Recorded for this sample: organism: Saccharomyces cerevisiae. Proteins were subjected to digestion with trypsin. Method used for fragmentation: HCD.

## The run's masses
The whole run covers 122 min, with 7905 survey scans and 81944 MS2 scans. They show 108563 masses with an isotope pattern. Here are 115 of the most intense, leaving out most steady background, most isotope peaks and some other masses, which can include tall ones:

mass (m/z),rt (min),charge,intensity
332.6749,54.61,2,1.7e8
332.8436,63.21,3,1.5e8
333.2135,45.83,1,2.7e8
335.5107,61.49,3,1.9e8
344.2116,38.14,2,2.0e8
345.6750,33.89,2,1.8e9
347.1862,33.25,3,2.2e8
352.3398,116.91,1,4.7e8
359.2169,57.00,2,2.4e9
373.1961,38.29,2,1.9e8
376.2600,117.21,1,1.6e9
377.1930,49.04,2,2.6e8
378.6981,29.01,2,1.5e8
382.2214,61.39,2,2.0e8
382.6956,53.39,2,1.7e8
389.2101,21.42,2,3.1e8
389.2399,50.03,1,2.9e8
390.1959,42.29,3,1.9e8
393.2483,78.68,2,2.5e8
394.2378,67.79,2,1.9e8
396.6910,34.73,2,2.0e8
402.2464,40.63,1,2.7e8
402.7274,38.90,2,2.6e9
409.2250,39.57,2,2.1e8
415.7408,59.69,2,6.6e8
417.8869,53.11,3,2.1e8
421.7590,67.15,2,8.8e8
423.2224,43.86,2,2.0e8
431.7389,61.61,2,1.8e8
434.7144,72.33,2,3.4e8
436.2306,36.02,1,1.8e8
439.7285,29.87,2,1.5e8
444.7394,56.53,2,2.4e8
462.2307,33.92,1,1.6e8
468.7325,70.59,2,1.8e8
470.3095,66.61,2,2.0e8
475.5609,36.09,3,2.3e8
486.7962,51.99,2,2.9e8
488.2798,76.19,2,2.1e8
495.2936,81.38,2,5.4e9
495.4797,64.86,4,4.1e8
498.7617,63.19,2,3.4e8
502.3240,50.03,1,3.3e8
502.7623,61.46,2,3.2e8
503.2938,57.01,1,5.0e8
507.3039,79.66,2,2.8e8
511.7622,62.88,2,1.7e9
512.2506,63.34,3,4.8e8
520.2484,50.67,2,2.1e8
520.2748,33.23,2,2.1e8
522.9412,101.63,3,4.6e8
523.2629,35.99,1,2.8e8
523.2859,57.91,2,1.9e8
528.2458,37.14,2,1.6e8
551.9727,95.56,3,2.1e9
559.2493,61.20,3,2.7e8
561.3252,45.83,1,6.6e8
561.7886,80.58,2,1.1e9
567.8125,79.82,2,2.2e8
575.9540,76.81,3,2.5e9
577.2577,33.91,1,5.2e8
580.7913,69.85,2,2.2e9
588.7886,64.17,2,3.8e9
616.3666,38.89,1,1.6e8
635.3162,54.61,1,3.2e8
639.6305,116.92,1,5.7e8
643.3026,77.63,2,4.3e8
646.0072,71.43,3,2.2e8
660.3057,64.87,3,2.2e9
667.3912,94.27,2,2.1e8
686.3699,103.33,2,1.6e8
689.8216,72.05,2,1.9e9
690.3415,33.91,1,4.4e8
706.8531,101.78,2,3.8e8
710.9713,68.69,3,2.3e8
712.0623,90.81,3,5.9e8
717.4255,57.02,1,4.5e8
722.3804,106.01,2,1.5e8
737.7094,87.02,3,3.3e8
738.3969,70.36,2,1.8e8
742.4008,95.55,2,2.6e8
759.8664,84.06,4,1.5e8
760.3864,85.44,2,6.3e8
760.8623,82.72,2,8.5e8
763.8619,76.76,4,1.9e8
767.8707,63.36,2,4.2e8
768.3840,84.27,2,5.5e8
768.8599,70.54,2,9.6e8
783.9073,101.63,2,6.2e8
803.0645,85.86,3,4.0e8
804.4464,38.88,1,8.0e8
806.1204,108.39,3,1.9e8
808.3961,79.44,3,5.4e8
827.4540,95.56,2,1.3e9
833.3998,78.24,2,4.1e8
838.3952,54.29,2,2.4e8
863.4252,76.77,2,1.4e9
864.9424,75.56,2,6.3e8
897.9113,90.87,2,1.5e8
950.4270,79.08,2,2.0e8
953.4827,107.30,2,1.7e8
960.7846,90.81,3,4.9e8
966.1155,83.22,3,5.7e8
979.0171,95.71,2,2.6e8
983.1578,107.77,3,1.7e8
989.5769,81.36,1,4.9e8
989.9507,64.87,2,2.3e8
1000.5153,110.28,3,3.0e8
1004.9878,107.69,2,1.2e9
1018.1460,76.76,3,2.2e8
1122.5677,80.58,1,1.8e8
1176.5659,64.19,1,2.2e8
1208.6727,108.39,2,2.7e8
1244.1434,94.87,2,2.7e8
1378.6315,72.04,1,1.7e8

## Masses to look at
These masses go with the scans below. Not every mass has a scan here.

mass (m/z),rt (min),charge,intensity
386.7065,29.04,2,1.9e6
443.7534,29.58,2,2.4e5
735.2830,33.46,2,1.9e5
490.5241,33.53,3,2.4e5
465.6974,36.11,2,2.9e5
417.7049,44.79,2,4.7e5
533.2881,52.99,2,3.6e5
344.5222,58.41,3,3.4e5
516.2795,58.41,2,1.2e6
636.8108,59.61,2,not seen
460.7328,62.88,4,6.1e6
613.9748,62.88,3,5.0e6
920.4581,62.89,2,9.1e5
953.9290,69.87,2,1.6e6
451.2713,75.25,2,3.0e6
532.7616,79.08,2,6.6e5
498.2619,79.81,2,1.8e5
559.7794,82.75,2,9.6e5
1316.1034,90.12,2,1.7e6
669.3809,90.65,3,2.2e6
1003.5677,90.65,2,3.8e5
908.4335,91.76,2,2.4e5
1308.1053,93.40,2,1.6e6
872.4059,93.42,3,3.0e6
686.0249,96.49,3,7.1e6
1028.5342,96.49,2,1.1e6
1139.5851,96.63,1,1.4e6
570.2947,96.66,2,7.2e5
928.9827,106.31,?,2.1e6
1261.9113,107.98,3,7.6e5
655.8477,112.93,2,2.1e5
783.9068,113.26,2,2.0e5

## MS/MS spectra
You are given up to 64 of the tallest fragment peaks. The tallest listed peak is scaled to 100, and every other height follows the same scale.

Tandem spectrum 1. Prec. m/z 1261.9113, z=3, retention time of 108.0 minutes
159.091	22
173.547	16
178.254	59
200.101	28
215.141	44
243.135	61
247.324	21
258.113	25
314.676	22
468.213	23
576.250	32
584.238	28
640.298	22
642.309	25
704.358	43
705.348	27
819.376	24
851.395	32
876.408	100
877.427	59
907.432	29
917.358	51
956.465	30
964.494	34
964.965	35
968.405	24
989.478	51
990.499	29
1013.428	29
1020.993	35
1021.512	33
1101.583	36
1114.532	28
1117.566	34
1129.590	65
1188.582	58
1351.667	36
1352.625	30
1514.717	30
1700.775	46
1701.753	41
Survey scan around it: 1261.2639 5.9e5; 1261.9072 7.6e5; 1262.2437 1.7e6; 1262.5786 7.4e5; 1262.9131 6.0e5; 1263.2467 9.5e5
Peak labels:
m/z 159.091: imm. W
m/z 200.101: QA internal
m/z 215.141: a2
m/z 243.135: b2
m/z 704.358: y6
m/z 819.376: y7
m/z 876.408: y8
m/z 907.432: y16(2+)
m/z 989.478: y9
m/z 1020.993: y18(2+)
m/z 1117.566: y10
m/z 1188.582: y11
m/z 1351.667: y12
m/z 1514.717: y13
m/z 1700.775: y15
Proposed peptide: LEEDDEGELEQAQAWINLGEYYAQIGDKDNAEK (90%)

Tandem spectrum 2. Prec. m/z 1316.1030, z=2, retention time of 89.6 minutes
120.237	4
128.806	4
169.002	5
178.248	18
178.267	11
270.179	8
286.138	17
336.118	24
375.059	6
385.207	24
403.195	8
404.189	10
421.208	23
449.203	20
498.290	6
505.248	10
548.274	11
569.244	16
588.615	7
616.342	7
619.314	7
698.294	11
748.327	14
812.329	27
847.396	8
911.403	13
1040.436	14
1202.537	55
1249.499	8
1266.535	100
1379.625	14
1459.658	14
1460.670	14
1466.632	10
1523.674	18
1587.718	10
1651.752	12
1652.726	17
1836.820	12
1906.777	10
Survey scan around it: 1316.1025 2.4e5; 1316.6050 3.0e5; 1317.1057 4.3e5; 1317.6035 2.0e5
Peak labels:
m/z 270.179: GIV internal
m/z 286.138: DGI internal
m/z 336.118: b3
m/z 385.207: DGIV internal
m/z 421.208: a4
m/z 449.203: b4
m/z 505.248: y4-CH4SO
m/z 548.274: b5
m/z 569.244: y4
m/z 698.294: y5
m/z 748.327: y6-CH4SO
m/z 812.329: y6
m/z 847.396: y7-CH4SO
m/z 911.403: y7
m/z 1040.436: y8
m/z 1202.537: y10-CH4SO
m/z 1249.499: y10-NH3
m/z 1266.535: y10
m/z 1379.625: y11
m/z 1466.632: y12
m/z 1523.674: y13
m/z 1651.752: y15
Proposed peptide: YDGIVLATM[+15.9949]GAGSLPEEVNETC[+71.0371]M[+15.9949]K (90%)

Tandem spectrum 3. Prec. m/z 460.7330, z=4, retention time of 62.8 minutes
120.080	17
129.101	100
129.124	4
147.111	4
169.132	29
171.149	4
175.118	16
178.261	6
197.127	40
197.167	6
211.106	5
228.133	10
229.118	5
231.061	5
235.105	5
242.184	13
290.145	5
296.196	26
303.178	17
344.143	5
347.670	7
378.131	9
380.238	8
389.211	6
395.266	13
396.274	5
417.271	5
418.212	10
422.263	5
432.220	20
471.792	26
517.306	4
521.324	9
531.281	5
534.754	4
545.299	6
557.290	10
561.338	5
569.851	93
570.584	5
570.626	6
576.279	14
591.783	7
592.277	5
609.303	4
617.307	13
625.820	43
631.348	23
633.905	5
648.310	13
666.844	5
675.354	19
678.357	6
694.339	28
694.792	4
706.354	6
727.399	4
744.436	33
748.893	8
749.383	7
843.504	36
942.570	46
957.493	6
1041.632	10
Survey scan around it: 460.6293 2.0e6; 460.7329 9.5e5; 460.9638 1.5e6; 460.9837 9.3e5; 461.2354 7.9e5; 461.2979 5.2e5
Peak labels:
m/z 120.080: imm. F
m/z 175.118: y1
m/z 211.106: b2-H2O
m/z 229.118: b2
m/z 303.178: y2
m/z 344.143: b3
m/z 378.131: DDF internal
m/z 432.220: y3
m/z 545.299: y4
m/z 557.290: y9(2+)
m/z 576.279: y14(3+)
m/z 617.307: y10-NH3(2+)
m/z 625.820: y10(2+)
m/z 648.310: b11(2+)
m/z 666.844: y11-NH3(2+)
m/z 675.354: y11(2+)
m/z 748.893: y12(2+)
Proposed peptide: IDDFVHRPSNNLEQR (99%)

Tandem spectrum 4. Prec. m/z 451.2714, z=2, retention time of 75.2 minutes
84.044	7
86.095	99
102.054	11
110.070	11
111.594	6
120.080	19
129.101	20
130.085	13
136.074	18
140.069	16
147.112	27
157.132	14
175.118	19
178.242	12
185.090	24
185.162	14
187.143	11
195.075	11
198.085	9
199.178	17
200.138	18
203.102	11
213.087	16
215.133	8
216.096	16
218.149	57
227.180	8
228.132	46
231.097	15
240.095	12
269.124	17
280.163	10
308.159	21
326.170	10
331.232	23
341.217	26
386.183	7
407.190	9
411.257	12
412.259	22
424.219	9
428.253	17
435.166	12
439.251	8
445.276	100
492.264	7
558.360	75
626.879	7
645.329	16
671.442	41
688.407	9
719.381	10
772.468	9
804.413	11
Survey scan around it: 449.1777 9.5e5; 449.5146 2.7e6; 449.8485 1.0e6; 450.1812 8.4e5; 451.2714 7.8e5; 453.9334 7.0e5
Peak labels:
m/z 84.044: imm. E-H2O
m/z 86.095: imm. L/I
m/z 102.054: a1
m/z 129.101: y1-H2O
m/z 130.085: y1-NH3
m/z 147.112: y1
m/z 200.138: y2-H2O
m/z 203.102: a2
m/z 213.087: b2-H2O
m/z 218.149: y2
m/z 228.132: IN internal
m/z 231.097: b2
m/z 326.170: b3-H2O
m/z 331.232: y3
m/z 341.217: LIN internal
m/z 428.253: y4-NH3
m/z 439.251: b4-H2O
m/z 445.276: y4
m/z 558.360: y5
m/z 671.442: y6
Proposed peptide: ETLINIAK (99%)

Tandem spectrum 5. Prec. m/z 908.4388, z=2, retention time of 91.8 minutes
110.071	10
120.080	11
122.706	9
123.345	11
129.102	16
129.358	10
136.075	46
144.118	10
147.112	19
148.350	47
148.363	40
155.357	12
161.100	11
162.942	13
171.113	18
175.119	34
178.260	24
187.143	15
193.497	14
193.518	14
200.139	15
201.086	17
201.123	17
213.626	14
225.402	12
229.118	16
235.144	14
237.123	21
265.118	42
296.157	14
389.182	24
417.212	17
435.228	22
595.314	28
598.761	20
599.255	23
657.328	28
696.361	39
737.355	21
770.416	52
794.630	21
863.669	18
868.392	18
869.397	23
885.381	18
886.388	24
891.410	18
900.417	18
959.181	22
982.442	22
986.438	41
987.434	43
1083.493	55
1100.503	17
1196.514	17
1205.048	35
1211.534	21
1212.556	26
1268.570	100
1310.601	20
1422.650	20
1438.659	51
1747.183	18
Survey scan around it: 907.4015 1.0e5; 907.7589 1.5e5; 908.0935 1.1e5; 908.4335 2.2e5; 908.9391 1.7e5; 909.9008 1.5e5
Peak labels:
m/z 120.080: imm. F
m/z 136.075: imm. Y
m/z 175.119: y1
m/z 237.123: a2
m/z 265.118: b2
m/z 417.212: b4-H2O
m/z 435.228: b4
m/z 737.355: y6
m/z 868.392: y7
m/z 982.442: y8
m/z 1083.493: y9
m/z 1211.534: y10
m/z 1268.570: y11
m/z 1438.659: y13
Proposed peptide: YTIGLGQTNMSFVNDR (99%)

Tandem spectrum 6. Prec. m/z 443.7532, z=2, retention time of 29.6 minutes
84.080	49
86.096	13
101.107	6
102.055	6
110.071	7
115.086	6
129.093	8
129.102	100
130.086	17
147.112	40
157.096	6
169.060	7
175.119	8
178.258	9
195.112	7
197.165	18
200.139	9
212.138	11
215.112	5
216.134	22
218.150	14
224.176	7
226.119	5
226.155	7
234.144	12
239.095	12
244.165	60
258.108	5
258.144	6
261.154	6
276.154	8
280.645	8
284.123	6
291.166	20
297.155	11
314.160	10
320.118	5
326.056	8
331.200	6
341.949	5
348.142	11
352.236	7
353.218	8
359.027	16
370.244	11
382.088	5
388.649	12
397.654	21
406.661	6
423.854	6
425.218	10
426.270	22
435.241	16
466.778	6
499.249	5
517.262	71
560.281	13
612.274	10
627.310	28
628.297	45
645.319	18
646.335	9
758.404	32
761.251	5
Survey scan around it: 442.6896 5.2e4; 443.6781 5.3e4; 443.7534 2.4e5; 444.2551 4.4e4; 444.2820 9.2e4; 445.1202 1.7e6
Peak labels:
m/z 84.080: imm. K-NH3
m/z 86.096: imm. L/I
m/z 101.107: a1
m/z 102.055: imm. E
m/z 129.102: y1-H2O
m/z 130.086: y1-NH3
m/z 147.112: y1
m/z 216.134: y2-H2O
m/z 224.176: b2-H2O
m/z 234.144: y2
m/z 284.123: PEG internal
m/z 291.166: y3
m/z 314.160: y6-H2O(2+)
m/z 352.236: b3-H2O
m/z 353.218: b3-NH3
m/z 370.244: b3
m/z 435.241: prec-NH3(2+)
m/z 499.249: y5-H2O
m/z 517.262: y5
m/z 627.310: y6-H2O
m/z 628.297: y6-NH3
m/z 645.319: y6
m/z 758.404: y7
Proposed peptide: KIQPEGSK (99%)

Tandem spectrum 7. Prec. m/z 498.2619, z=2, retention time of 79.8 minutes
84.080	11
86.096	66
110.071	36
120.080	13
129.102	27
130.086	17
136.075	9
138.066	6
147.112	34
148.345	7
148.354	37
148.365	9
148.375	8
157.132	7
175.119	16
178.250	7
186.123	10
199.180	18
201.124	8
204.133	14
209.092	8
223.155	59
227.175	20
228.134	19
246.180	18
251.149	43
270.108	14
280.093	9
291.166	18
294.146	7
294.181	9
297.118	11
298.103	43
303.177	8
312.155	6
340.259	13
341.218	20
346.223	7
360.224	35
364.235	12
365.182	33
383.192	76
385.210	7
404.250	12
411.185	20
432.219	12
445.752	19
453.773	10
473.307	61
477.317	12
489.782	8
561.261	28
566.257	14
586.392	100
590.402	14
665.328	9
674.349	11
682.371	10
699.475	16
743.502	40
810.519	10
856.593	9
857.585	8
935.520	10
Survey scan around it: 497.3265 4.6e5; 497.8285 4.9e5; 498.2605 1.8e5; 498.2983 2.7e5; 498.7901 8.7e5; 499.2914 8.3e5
Peak labels:
m/z 86.096: imm. L/I
m/z 175.119: y1
m/z 209.092: b2
m/z 294.181: a3
m/z 303.177: y2
m/z 385.210: y6-H2O(2+)
m/z 432.219: y3
m/z 561.261: y4
m/z 674.349: y5
Proposed peptide: [Gln->pyro-Glu]-QPLLEEQR (90%)
Apparently also in the isolation window: HIILILSGK, 2+, precursor 497.33. Ions: y1 147.112, y2 204.133, b2 251.149, y3 291.166, b3 364.235, y4 404.250, b4 477.317, b5 590.402, y7 743.502

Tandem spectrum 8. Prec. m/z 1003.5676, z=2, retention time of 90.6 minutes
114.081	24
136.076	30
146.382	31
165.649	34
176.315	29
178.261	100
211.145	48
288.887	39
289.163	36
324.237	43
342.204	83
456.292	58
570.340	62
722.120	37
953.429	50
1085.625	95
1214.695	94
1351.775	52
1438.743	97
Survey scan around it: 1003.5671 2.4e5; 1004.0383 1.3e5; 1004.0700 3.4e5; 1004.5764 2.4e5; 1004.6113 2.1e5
Peak labels:
m/z 342.204: b3
m/z 456.292: y4
m/z 1085.625: y10
m/z 1214.695: y11
m/z 1438.743: y13
Proposed peptide: LVELLSHESTLVQTPALR (90%)

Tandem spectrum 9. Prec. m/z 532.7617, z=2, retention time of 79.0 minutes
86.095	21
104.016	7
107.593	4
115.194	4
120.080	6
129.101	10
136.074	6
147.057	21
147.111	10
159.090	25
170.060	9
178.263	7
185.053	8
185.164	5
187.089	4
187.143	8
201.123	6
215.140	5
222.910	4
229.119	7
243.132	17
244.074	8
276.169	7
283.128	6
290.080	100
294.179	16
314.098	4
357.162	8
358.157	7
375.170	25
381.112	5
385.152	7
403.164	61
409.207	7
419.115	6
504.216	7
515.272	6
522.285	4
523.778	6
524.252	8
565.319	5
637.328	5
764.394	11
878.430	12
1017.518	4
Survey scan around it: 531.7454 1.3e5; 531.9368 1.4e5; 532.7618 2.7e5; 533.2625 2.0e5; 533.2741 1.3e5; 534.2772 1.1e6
Peak labels:
m/z 86.095: imm. L/I
m/z 120.080: imm. F
m/z 129.101: y1-H2O
m/z 147.111: y1
m/z 159.090: imm. W
m/z 276.169: y2-H2O
m/z 294.179: y2
m/z 409.207: y3
m/z 522.285: y4
m/z 524.252: prec-NH3(2+)
m/z 764.394: y6
m/z 878.430: y7
Proposed peptide: WNNQLDFK (95%)

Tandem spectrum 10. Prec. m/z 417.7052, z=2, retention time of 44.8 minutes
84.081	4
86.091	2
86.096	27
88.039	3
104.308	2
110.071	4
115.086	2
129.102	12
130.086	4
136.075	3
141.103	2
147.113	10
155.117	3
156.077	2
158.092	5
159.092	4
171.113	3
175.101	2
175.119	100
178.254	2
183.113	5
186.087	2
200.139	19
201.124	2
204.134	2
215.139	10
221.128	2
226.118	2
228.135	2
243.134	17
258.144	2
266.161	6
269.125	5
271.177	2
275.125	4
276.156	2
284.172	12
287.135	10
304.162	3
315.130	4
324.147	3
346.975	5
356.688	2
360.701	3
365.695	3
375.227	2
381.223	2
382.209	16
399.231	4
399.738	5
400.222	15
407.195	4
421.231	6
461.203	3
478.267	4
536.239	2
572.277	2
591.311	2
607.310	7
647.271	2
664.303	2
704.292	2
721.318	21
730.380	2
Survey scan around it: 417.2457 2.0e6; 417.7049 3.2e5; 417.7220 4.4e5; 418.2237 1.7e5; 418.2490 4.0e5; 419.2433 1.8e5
Peak labels:
m/z 84.081: imm. K-NH3
m/z 86.096: imm. L/I
m/z 129.102: y1-H2O
m/z 130.086: y1-NH3
m/z 147.113: y1
m/z 171.113: b2
m/z 258.144: y2-H2O
m/z 271.177: a3
m/z 276.156: y2
m/z 407.195: y3
m/z 536.239: y4
m/z 647.271: y5-NH3
m/z 664.303: y5
m/z 704.292: y6-NH3
m/z 721.318: y6
Proposed peptide: IGQEMEK (99%)

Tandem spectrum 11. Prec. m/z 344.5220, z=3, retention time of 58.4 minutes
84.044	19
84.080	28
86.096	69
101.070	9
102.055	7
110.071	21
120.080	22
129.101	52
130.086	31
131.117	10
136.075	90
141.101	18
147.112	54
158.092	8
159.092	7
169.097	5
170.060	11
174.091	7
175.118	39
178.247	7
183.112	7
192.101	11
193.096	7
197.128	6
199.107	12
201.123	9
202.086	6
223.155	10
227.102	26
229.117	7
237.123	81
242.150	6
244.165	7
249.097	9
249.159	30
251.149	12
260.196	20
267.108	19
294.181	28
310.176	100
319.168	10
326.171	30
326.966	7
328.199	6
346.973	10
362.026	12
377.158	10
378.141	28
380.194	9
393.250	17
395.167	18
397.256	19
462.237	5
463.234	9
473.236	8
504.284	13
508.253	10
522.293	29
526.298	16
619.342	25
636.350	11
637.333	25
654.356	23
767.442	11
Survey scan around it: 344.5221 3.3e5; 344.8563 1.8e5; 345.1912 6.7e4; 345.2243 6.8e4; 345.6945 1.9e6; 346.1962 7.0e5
Peak labels:
m/z 84.044: imm. E-H2O
m/z 84.080: imm. K-NH3
m/z 86.096: imm. L/I
m/z 101.070: imm. Q
m/z 102.055: imm. E
m/z 110.071: imm. H
m/z 129.101: y1-H2O
m/z 130.086: y1-NH3
m/z 136.075: imm. Y
m/z 147.112: y1
m/z 237.123: a2
m/z 260.196: y2
m/z 319.168: y5-NH3(2+)
m/z 377.158: QEH-H2O internal
m/z 380.194: EHI internal
m/z 395.167: QEH internal
m/z 397.256: y3
m/z 508.253: LQEH internal
m/z 526.298: y4
m/z 636.350: y5-H2O
m/z 637.333: y5-NH3
m/z 654.356: y5
m/z 767.442: y6
Proposed peptide: TYLQEHIK (99%)

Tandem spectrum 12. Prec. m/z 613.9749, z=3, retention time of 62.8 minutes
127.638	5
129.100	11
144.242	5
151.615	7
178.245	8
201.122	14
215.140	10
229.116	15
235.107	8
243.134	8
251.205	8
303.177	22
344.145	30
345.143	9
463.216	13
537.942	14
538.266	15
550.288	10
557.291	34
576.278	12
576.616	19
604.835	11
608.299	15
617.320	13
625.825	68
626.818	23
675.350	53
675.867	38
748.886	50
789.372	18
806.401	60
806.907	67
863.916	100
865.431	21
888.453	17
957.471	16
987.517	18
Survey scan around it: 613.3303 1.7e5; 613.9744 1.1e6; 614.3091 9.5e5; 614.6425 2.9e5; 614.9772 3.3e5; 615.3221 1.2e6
Same neutral mass as scan 3, in a different charge state and at about the same time. The peaks in common include scan 3's b2, b3, y2, y9(2+), y10(2+), y11(2+), y12(2+) and y14(3+).
Peak labels:
m/z 201.122: a2
m/z 215.140: LE-CO internal
m/z 229.116: b2
m/z 243.134: LE internal
m/z 303.177: y2
m/z 344.145: b3
m/z 557.291: y9(2+)
m/z 576.278: y14(3+)
m/z 576.616: y14(3+) M+1
m/z 608.299: prec-NH3(3+)
m/z 625.825: y10(2+)
m/z 675.350: y11(2+)
m/z 748.886: y12(2+)
m/z 806.401: y13(2+)
m/z 806.907: y13(2+) M+1
m/z 863.916: y14(2+)
m/z 865.431: b7-H2O
m/z 957.471: y8
Proposed peptide: IDDFVHRPSNNLEQR (99%)

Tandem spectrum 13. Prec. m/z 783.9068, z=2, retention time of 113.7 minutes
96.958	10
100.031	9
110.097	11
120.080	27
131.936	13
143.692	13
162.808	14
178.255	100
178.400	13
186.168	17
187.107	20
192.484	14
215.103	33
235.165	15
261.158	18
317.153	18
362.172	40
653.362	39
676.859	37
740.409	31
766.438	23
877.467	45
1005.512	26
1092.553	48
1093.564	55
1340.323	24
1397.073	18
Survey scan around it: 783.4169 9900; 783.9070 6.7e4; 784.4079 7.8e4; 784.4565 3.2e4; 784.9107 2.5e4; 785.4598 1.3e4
Peak labels:
m/z 120.080: imm. F
m/z 187.107: a2
m/z 215.103: b2
m/z 261.158: FL internal
m/z 362.172: b3
m/z 676.859: y11(2+)
m/z 740.409: y6
m/z 877.467: y7
m/z 1092.553: y9
m/z 1093.564: y9 M+1
Proposed peptide: DVFLSQHFFTGLR (75%)

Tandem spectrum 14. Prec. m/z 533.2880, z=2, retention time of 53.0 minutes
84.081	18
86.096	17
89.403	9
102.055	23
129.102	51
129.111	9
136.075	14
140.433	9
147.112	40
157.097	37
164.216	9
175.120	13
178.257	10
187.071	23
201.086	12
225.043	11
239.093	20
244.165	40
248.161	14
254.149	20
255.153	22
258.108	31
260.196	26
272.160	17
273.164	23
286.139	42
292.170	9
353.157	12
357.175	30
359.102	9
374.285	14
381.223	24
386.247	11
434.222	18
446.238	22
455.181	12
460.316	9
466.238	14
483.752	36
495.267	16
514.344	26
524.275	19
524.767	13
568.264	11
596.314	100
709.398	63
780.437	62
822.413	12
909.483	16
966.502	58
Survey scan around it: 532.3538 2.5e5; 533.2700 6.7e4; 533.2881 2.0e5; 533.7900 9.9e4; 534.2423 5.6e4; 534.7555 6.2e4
Peak labels:
m/z 84.081: imm. K-NH3
m/z 86.096: imm. L/I
m/z 102.055: imm. E
m/z 129.102: a2
m/z 147.112: y1
m/z 157.097: b2
m/z 187.071: GE internal
m/z 201.086: EA internal
m/z 244.165: y2
m/z 258.108: GEA internal
m/z 286.139: b3
m/z 353.157: TNH internal
m/z 357.175: b4
m/z 381.223: y3
m/z 446.238: y8-H2O(2+)
m/z 466.238: ITNH internal
m/z 483.752: y9(2+)
m/z 495.267: y4
m/z 596.314: y5
m/z 709.398: y6
m/z 780.437: y7
m/z 822.413: b8
m/z 909.483: y8
m/z 966.502: y9
Proposed peptide: VGEAITNHPK (99%)

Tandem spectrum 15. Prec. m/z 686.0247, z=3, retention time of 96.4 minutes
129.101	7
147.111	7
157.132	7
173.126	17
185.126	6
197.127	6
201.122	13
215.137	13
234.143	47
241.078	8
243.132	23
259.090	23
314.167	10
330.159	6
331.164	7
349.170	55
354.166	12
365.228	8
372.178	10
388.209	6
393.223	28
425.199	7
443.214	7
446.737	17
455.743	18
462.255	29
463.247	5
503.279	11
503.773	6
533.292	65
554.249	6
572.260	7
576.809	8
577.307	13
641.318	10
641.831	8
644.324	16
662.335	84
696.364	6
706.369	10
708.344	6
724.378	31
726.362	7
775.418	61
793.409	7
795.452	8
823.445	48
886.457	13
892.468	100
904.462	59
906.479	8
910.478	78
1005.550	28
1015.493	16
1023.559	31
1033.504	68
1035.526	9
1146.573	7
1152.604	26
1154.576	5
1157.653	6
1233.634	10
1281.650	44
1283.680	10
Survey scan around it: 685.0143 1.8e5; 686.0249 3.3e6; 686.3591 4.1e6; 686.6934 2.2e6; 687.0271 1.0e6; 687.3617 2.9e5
Peak labels:
m/z 129.101: y1-H2O
m/z 147.111: y1
m/z 157.132: a2
m/z 173.126: SI-CO internal
m/z 185.126: b2
m/z 201.122: SI internal
m/z 215.137: IE-CO internal
m/z 234.143: y2
m/z 243.132: IE internal
m/z 259.090: EE internal
m/z 331.164: y3-H2O
m/z 349.170: y3
m/z 354.166: IEE-H2O internal
m/z 365.228: a4
m/z 372.178: IEE internal
m/z 388.209: y7(2+)
m/z 393.223: b4
m/z 443.214: EIEA internal
m/z 446.737: b9-H2O(2+)
m/z 455.743: b9(2+)
m/z 462.255: y4
m/z 503.279: b10-H2O(2+)
m/z 533.292: y5
m/z 576.809: b11(2+)
m/z 577.307: b6
m/z 641.318: b12(2+)
m/z 644.324: y6-H2O
m/z 662.335: y6
m/z 706.369: b7-H2O
m/z 724.378: b7
m/z 775.418: y7
m/z 795.452: a8
m/z 823.445: b8
m/z 886.457: y8-H2O
m/z 892.468: b9-H2O
m/z 904.462: y8
m/z 910.478: b9
m/z 1005.550: b10-H2O
m/z 1015.493: y9-H2O
m/z 1023.559: b10
m/z 1033.504: y9
m/z 1146.573: y10
m/z 1152.604: b11
m/z 1233.634: y11
m/z 1281.650: b12
Proposed peptide: AIAHPSFVSIEEIEAIDSK (99%)

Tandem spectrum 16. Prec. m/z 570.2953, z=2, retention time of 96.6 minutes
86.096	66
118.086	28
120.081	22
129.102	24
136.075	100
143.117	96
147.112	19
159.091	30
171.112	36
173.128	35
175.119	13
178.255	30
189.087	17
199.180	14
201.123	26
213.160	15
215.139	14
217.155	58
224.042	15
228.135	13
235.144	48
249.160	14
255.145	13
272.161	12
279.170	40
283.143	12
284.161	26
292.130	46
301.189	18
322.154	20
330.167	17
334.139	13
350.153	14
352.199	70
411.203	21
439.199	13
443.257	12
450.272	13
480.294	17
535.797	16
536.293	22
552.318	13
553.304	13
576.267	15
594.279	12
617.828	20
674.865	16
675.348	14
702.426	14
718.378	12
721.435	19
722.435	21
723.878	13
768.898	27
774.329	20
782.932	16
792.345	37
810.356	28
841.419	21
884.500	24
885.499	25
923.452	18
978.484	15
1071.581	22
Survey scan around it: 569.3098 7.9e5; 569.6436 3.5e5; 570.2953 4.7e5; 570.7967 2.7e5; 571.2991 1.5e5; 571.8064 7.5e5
Peak labels:
m/z 86.096: imm. L/I
m/z 118.086: y1
m/z 136.075: imm. Y
m/z 217.155: y2
m/z 330.167: SIE internal
m/z 334.139: b3-H2O
m/z 576.267: b5-H2O
m/z 594.279: b5
m/z 675.348: y6
m/z 792.345: b7-H2O
m/z 810.356: b7
m/z 923.452: b8
Proposed peptide: YTSIESEIVV (99%)

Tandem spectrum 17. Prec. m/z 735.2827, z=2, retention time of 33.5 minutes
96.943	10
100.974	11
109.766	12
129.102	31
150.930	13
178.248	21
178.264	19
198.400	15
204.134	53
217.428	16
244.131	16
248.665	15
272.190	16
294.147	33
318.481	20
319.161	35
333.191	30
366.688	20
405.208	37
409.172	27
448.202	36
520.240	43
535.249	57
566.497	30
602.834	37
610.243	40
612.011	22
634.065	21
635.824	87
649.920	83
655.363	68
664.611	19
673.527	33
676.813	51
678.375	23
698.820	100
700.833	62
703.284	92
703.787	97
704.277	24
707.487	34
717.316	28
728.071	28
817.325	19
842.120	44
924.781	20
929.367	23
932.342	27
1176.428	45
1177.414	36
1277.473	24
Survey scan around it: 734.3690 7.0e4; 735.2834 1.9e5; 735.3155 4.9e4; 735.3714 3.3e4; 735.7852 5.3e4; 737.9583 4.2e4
Peak labels:
m/z 129.102: y1-H2O
m/z 244.131: b2
m/z 294.147: y2
m/z 409.172: y3
m/z 703.284: prec-CH4SO(2+)
m/z 703.787: prec-CH4SO(2+) M+1
m/z 817.325: b7
m/z 932.342: b8
m/z 1176.428: b10
m/z 1277.473: y11-CH4SO
Proposed peptide: KDEDEEADEDM[Oxidation]K (90%)

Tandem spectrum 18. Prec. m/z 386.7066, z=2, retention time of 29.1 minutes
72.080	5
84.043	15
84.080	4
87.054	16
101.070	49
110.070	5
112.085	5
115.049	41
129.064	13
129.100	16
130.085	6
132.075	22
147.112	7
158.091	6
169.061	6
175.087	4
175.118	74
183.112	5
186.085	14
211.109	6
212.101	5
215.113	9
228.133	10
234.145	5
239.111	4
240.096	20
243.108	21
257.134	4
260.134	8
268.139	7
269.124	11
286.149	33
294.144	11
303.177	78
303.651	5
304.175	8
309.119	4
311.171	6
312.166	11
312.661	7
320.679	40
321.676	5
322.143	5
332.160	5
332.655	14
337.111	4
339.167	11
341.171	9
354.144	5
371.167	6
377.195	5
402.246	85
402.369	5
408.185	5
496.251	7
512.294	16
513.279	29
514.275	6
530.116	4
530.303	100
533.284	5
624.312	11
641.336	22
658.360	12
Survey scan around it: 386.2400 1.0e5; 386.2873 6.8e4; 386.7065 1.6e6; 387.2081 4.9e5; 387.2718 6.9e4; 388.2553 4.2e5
Peak labels:
m/z 72.080: imm. V
m/z 84.043: imm. Q-NH3
m/z 87.054: a2
m/z 101.070: imm. Q
m/z 112.085: imm. R-NH3
m/z 115.049: b2
m/z 158.091: y1-NH3
m/z 175.118: y1
m/z 186.085: GQ internal
m/z 215.113: a3
m/z 228.133: QV internal
m/z 243.108: b3
m/z 286.149: y2-NH3
m/z 303.177: y2
m/z 371.167: b4
m/z 402.246: y3
m/z 512.294: y4-H2O
m/z 513.279: y4-NH3
m/z 530.303: y4
m/z 641.336: y5-NH3
m/z 658.360: y5
Proposed peptide: GGQQVQR (95%)

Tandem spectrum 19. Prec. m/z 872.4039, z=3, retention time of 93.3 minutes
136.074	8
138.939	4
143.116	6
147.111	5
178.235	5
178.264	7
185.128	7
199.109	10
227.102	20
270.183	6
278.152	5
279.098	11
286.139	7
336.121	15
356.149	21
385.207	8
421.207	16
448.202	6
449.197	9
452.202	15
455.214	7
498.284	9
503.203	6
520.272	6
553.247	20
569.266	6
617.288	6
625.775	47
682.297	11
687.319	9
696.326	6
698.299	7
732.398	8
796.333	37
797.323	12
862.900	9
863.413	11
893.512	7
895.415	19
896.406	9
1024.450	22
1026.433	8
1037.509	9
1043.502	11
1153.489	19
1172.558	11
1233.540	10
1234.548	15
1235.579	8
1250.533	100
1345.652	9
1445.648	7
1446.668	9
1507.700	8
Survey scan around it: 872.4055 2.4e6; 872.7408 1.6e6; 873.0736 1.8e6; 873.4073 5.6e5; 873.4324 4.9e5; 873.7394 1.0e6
Relative to scan 2, the neutral mass is about 16.00 Da lighter. Recurring here: scan 2's b3 and b4. Moved by the same mass: scan 2's y4 to 553.247, y5 to 682.297, y6 to 796.333, y7 to 895.415, y8 to 1024.450.
Peak labels:
m/z 136.074: imm. Y
m/z 147.111: y1
m/z 185.128: LA internal
m/z 199.109: PE-CO internal
m/z 227.102: PE internal
m/z 270.183: GIV internal
m/z 278.152: y2
m/z 279.098: b2
m/z 286.139: DGI internal
m/z 336.121: b3
m/z 356.149: PEE internal
m/z 385.207: DGIV internal
m/z 421.207: a4
m/z 448.202: y7(2+)
m/z 449.197: b4
m/z 452.202: y3
m/z 455.214: PEEV internal
m/z 553.247: y4
m/z 625.775: y10(2+)
m/z 682.297: y5
m/z 698.299: PEEVNE internal
m/z 732.398: b7
m/z 796.333: y6
m/z 895.415: y7
m/z 1024.450: y8
m/z 1037.509: b10
m/z 1153.489: y9
m/z 1250.533: y10
m/z 1507.700: y13
Proposed peptide: YDGIVLATM[+15.9949]GAGSLPEEVNETC[+71.0371]MK (90%)

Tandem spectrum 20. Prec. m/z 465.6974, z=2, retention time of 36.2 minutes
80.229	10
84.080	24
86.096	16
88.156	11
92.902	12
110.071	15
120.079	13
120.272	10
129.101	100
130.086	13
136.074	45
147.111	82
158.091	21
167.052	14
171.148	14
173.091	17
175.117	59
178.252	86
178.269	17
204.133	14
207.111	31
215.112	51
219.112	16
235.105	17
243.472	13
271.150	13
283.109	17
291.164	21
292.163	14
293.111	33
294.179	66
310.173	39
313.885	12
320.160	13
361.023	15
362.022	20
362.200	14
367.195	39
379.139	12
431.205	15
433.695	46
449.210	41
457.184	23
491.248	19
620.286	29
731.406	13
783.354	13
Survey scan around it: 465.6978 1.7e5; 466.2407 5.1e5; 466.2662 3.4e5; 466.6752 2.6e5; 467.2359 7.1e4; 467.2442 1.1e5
Peak labels:
m/z 84.080: imm. K-NH3
m/z 129.101: y1-H2O
m/z 130.086: y1-NH3
m/z 136.074: imm. Y
m/z 147.111: y1
m/z 173.091: y4-NH3(2+)
m/z 204.133: y2
m/z 283.109: a2
m/z 291.164: y3
m/z 362.200: y4
m/z 433.695: prec-CH4SO(2+)
m/z 457.184: prec-NH3(2+)
m/z 491.248: y5
m/z 620.286: y6
m/z 783.354: y7
Proposed peptide: M[Oxidation]YEEASGK (99%)

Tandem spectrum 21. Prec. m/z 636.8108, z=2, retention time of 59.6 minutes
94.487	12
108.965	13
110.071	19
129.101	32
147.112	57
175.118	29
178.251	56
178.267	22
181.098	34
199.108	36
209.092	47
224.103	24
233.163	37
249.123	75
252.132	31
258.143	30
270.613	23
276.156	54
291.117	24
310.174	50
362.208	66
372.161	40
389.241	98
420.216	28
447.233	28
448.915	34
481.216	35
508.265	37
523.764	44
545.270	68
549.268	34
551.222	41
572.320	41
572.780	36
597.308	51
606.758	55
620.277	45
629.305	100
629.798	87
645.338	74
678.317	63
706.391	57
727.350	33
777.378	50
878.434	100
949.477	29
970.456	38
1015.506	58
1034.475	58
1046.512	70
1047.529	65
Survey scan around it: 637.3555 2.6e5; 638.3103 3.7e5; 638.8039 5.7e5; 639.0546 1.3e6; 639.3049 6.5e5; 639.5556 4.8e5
Peak labels:
m/z 129.101: y1-H2O
m/z 147.112: y1
m/z 199.108: a2
m/z 209.092: b2-H2O
m/z 523.764: y9(2+)
m/z 549.268: y4
m/z 678.317: y5
m/z 777.378: y6
m/z 878.434: y7
m/z 949.477: y8
m/z 1046.512: y9
Proposed peptide: EPPATVEEC[+71.0371]VK (90%)

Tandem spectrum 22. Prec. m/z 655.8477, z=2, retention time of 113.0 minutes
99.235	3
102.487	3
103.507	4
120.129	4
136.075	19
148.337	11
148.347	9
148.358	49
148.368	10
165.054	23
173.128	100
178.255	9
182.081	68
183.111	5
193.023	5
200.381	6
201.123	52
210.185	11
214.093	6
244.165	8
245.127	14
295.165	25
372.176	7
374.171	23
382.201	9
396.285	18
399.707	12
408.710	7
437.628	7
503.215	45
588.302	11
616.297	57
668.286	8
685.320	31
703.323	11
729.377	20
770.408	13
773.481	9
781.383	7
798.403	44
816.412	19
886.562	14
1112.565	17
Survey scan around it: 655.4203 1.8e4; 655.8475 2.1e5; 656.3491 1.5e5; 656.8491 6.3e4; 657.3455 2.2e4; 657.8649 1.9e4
Peak labels:
m/z 136.075: imm. Y
m/z 173.128: a2
m/z 182.081: y1
m/z 183.111: b2-H2O
m/z 201.123: b2
m/z 245.127: PF internal
m/z 295.165: y2
m/z 372.176: EEL internal
m/z 374.171: PFE internal
m/z 382.201: y3
m/z 503.215: PFEE internal
m/z 616.297: PFEEL internal
m/z 685.320: b6-H2O
m/z 703.323: b6
m/z 729.377: PFEELI internal
m/z 798.403: b7-H2O
m/z 816.412: b7
Proposed peptide: SIPFEELISLY (99%)

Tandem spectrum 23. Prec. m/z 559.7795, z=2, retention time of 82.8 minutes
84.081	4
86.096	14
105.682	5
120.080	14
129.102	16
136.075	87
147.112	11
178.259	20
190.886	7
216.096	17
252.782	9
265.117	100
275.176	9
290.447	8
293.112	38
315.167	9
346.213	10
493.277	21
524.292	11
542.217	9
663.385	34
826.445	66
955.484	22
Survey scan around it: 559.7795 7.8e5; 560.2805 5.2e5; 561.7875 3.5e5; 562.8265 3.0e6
Peak labels:
m/z 84.081: imm. K-NH3
m/z 86.096: imm. L/I
m/z 120.080: imm. F
m/z 129.102: y1-H2O
m/z 136.075: imm. Y
m/z 147.112: y1
m/z 265.117: a2
m/z 275.176: y2
m/z 293.112: b2
m/z 346.213: y3
m/z 493.277: y4
m/z 663.385: y6
m/z 826.445: y7
m/z 955.484: y8
Proposed peptide: YEYGIFAQK (99%)

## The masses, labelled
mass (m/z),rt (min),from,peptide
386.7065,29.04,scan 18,GGQQVQR
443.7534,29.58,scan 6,KIQPEGSK
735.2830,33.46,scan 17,KDEDEEADEDM[Oxidation]K
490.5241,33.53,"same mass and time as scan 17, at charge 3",KDEDEEADEDM[Oxidation]K
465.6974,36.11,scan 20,M[Oxidation]YEEASGK
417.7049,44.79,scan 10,IGQEMEK
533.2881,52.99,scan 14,VGEAITNHPK
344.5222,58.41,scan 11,TYLQEHIK
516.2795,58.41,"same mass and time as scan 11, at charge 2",TYLQEHIK
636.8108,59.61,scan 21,EPPATVEEC[+71.0371]VK
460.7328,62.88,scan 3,IDDFVHRPSNNLEQR
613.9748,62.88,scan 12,IDDFVHRPSNNLEQR
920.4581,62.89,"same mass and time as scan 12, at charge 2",IDDFVHRPSNNLEQR
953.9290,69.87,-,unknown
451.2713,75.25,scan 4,ETLINIAK
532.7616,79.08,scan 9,WNNQLDFK
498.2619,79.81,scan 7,[Gln->pyro-Glu]-QPLLEEQR
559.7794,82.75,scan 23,YEYGIFAQK
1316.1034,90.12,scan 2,YDGIVLATM[+15.9949]GAGSLPEEVNETC[+71.0371]M[+15.9949]K
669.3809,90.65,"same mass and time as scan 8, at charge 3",LVELLSHESTLVQTPALR
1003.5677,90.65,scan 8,LVELLSHESTLVQTPALR
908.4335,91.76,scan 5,YTIGLGQTNMSFVNDR
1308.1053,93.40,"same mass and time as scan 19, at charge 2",YDGIVLATM[+15.9949]GAGSLPEEVNETC[+71.0371]MK
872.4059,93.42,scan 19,YDGIVLATM[+15.9949]GAGSLPEEVNETC[+71.0371]MK
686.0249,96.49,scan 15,AIAHPSFVSIEEIEAIDSK
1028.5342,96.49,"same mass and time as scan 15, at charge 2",AIAHPSFVSIEEIEAIDSK
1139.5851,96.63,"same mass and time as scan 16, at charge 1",YTSIESEIVV
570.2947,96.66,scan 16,YTSIESEIVV
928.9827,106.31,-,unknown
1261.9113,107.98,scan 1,LEEDDEGELEQAQAWINLGEYYAQIGDKDNAEK
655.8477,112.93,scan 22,SIPFEELISLY
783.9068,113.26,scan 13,DVFLSQHFFTGLR (uncertain)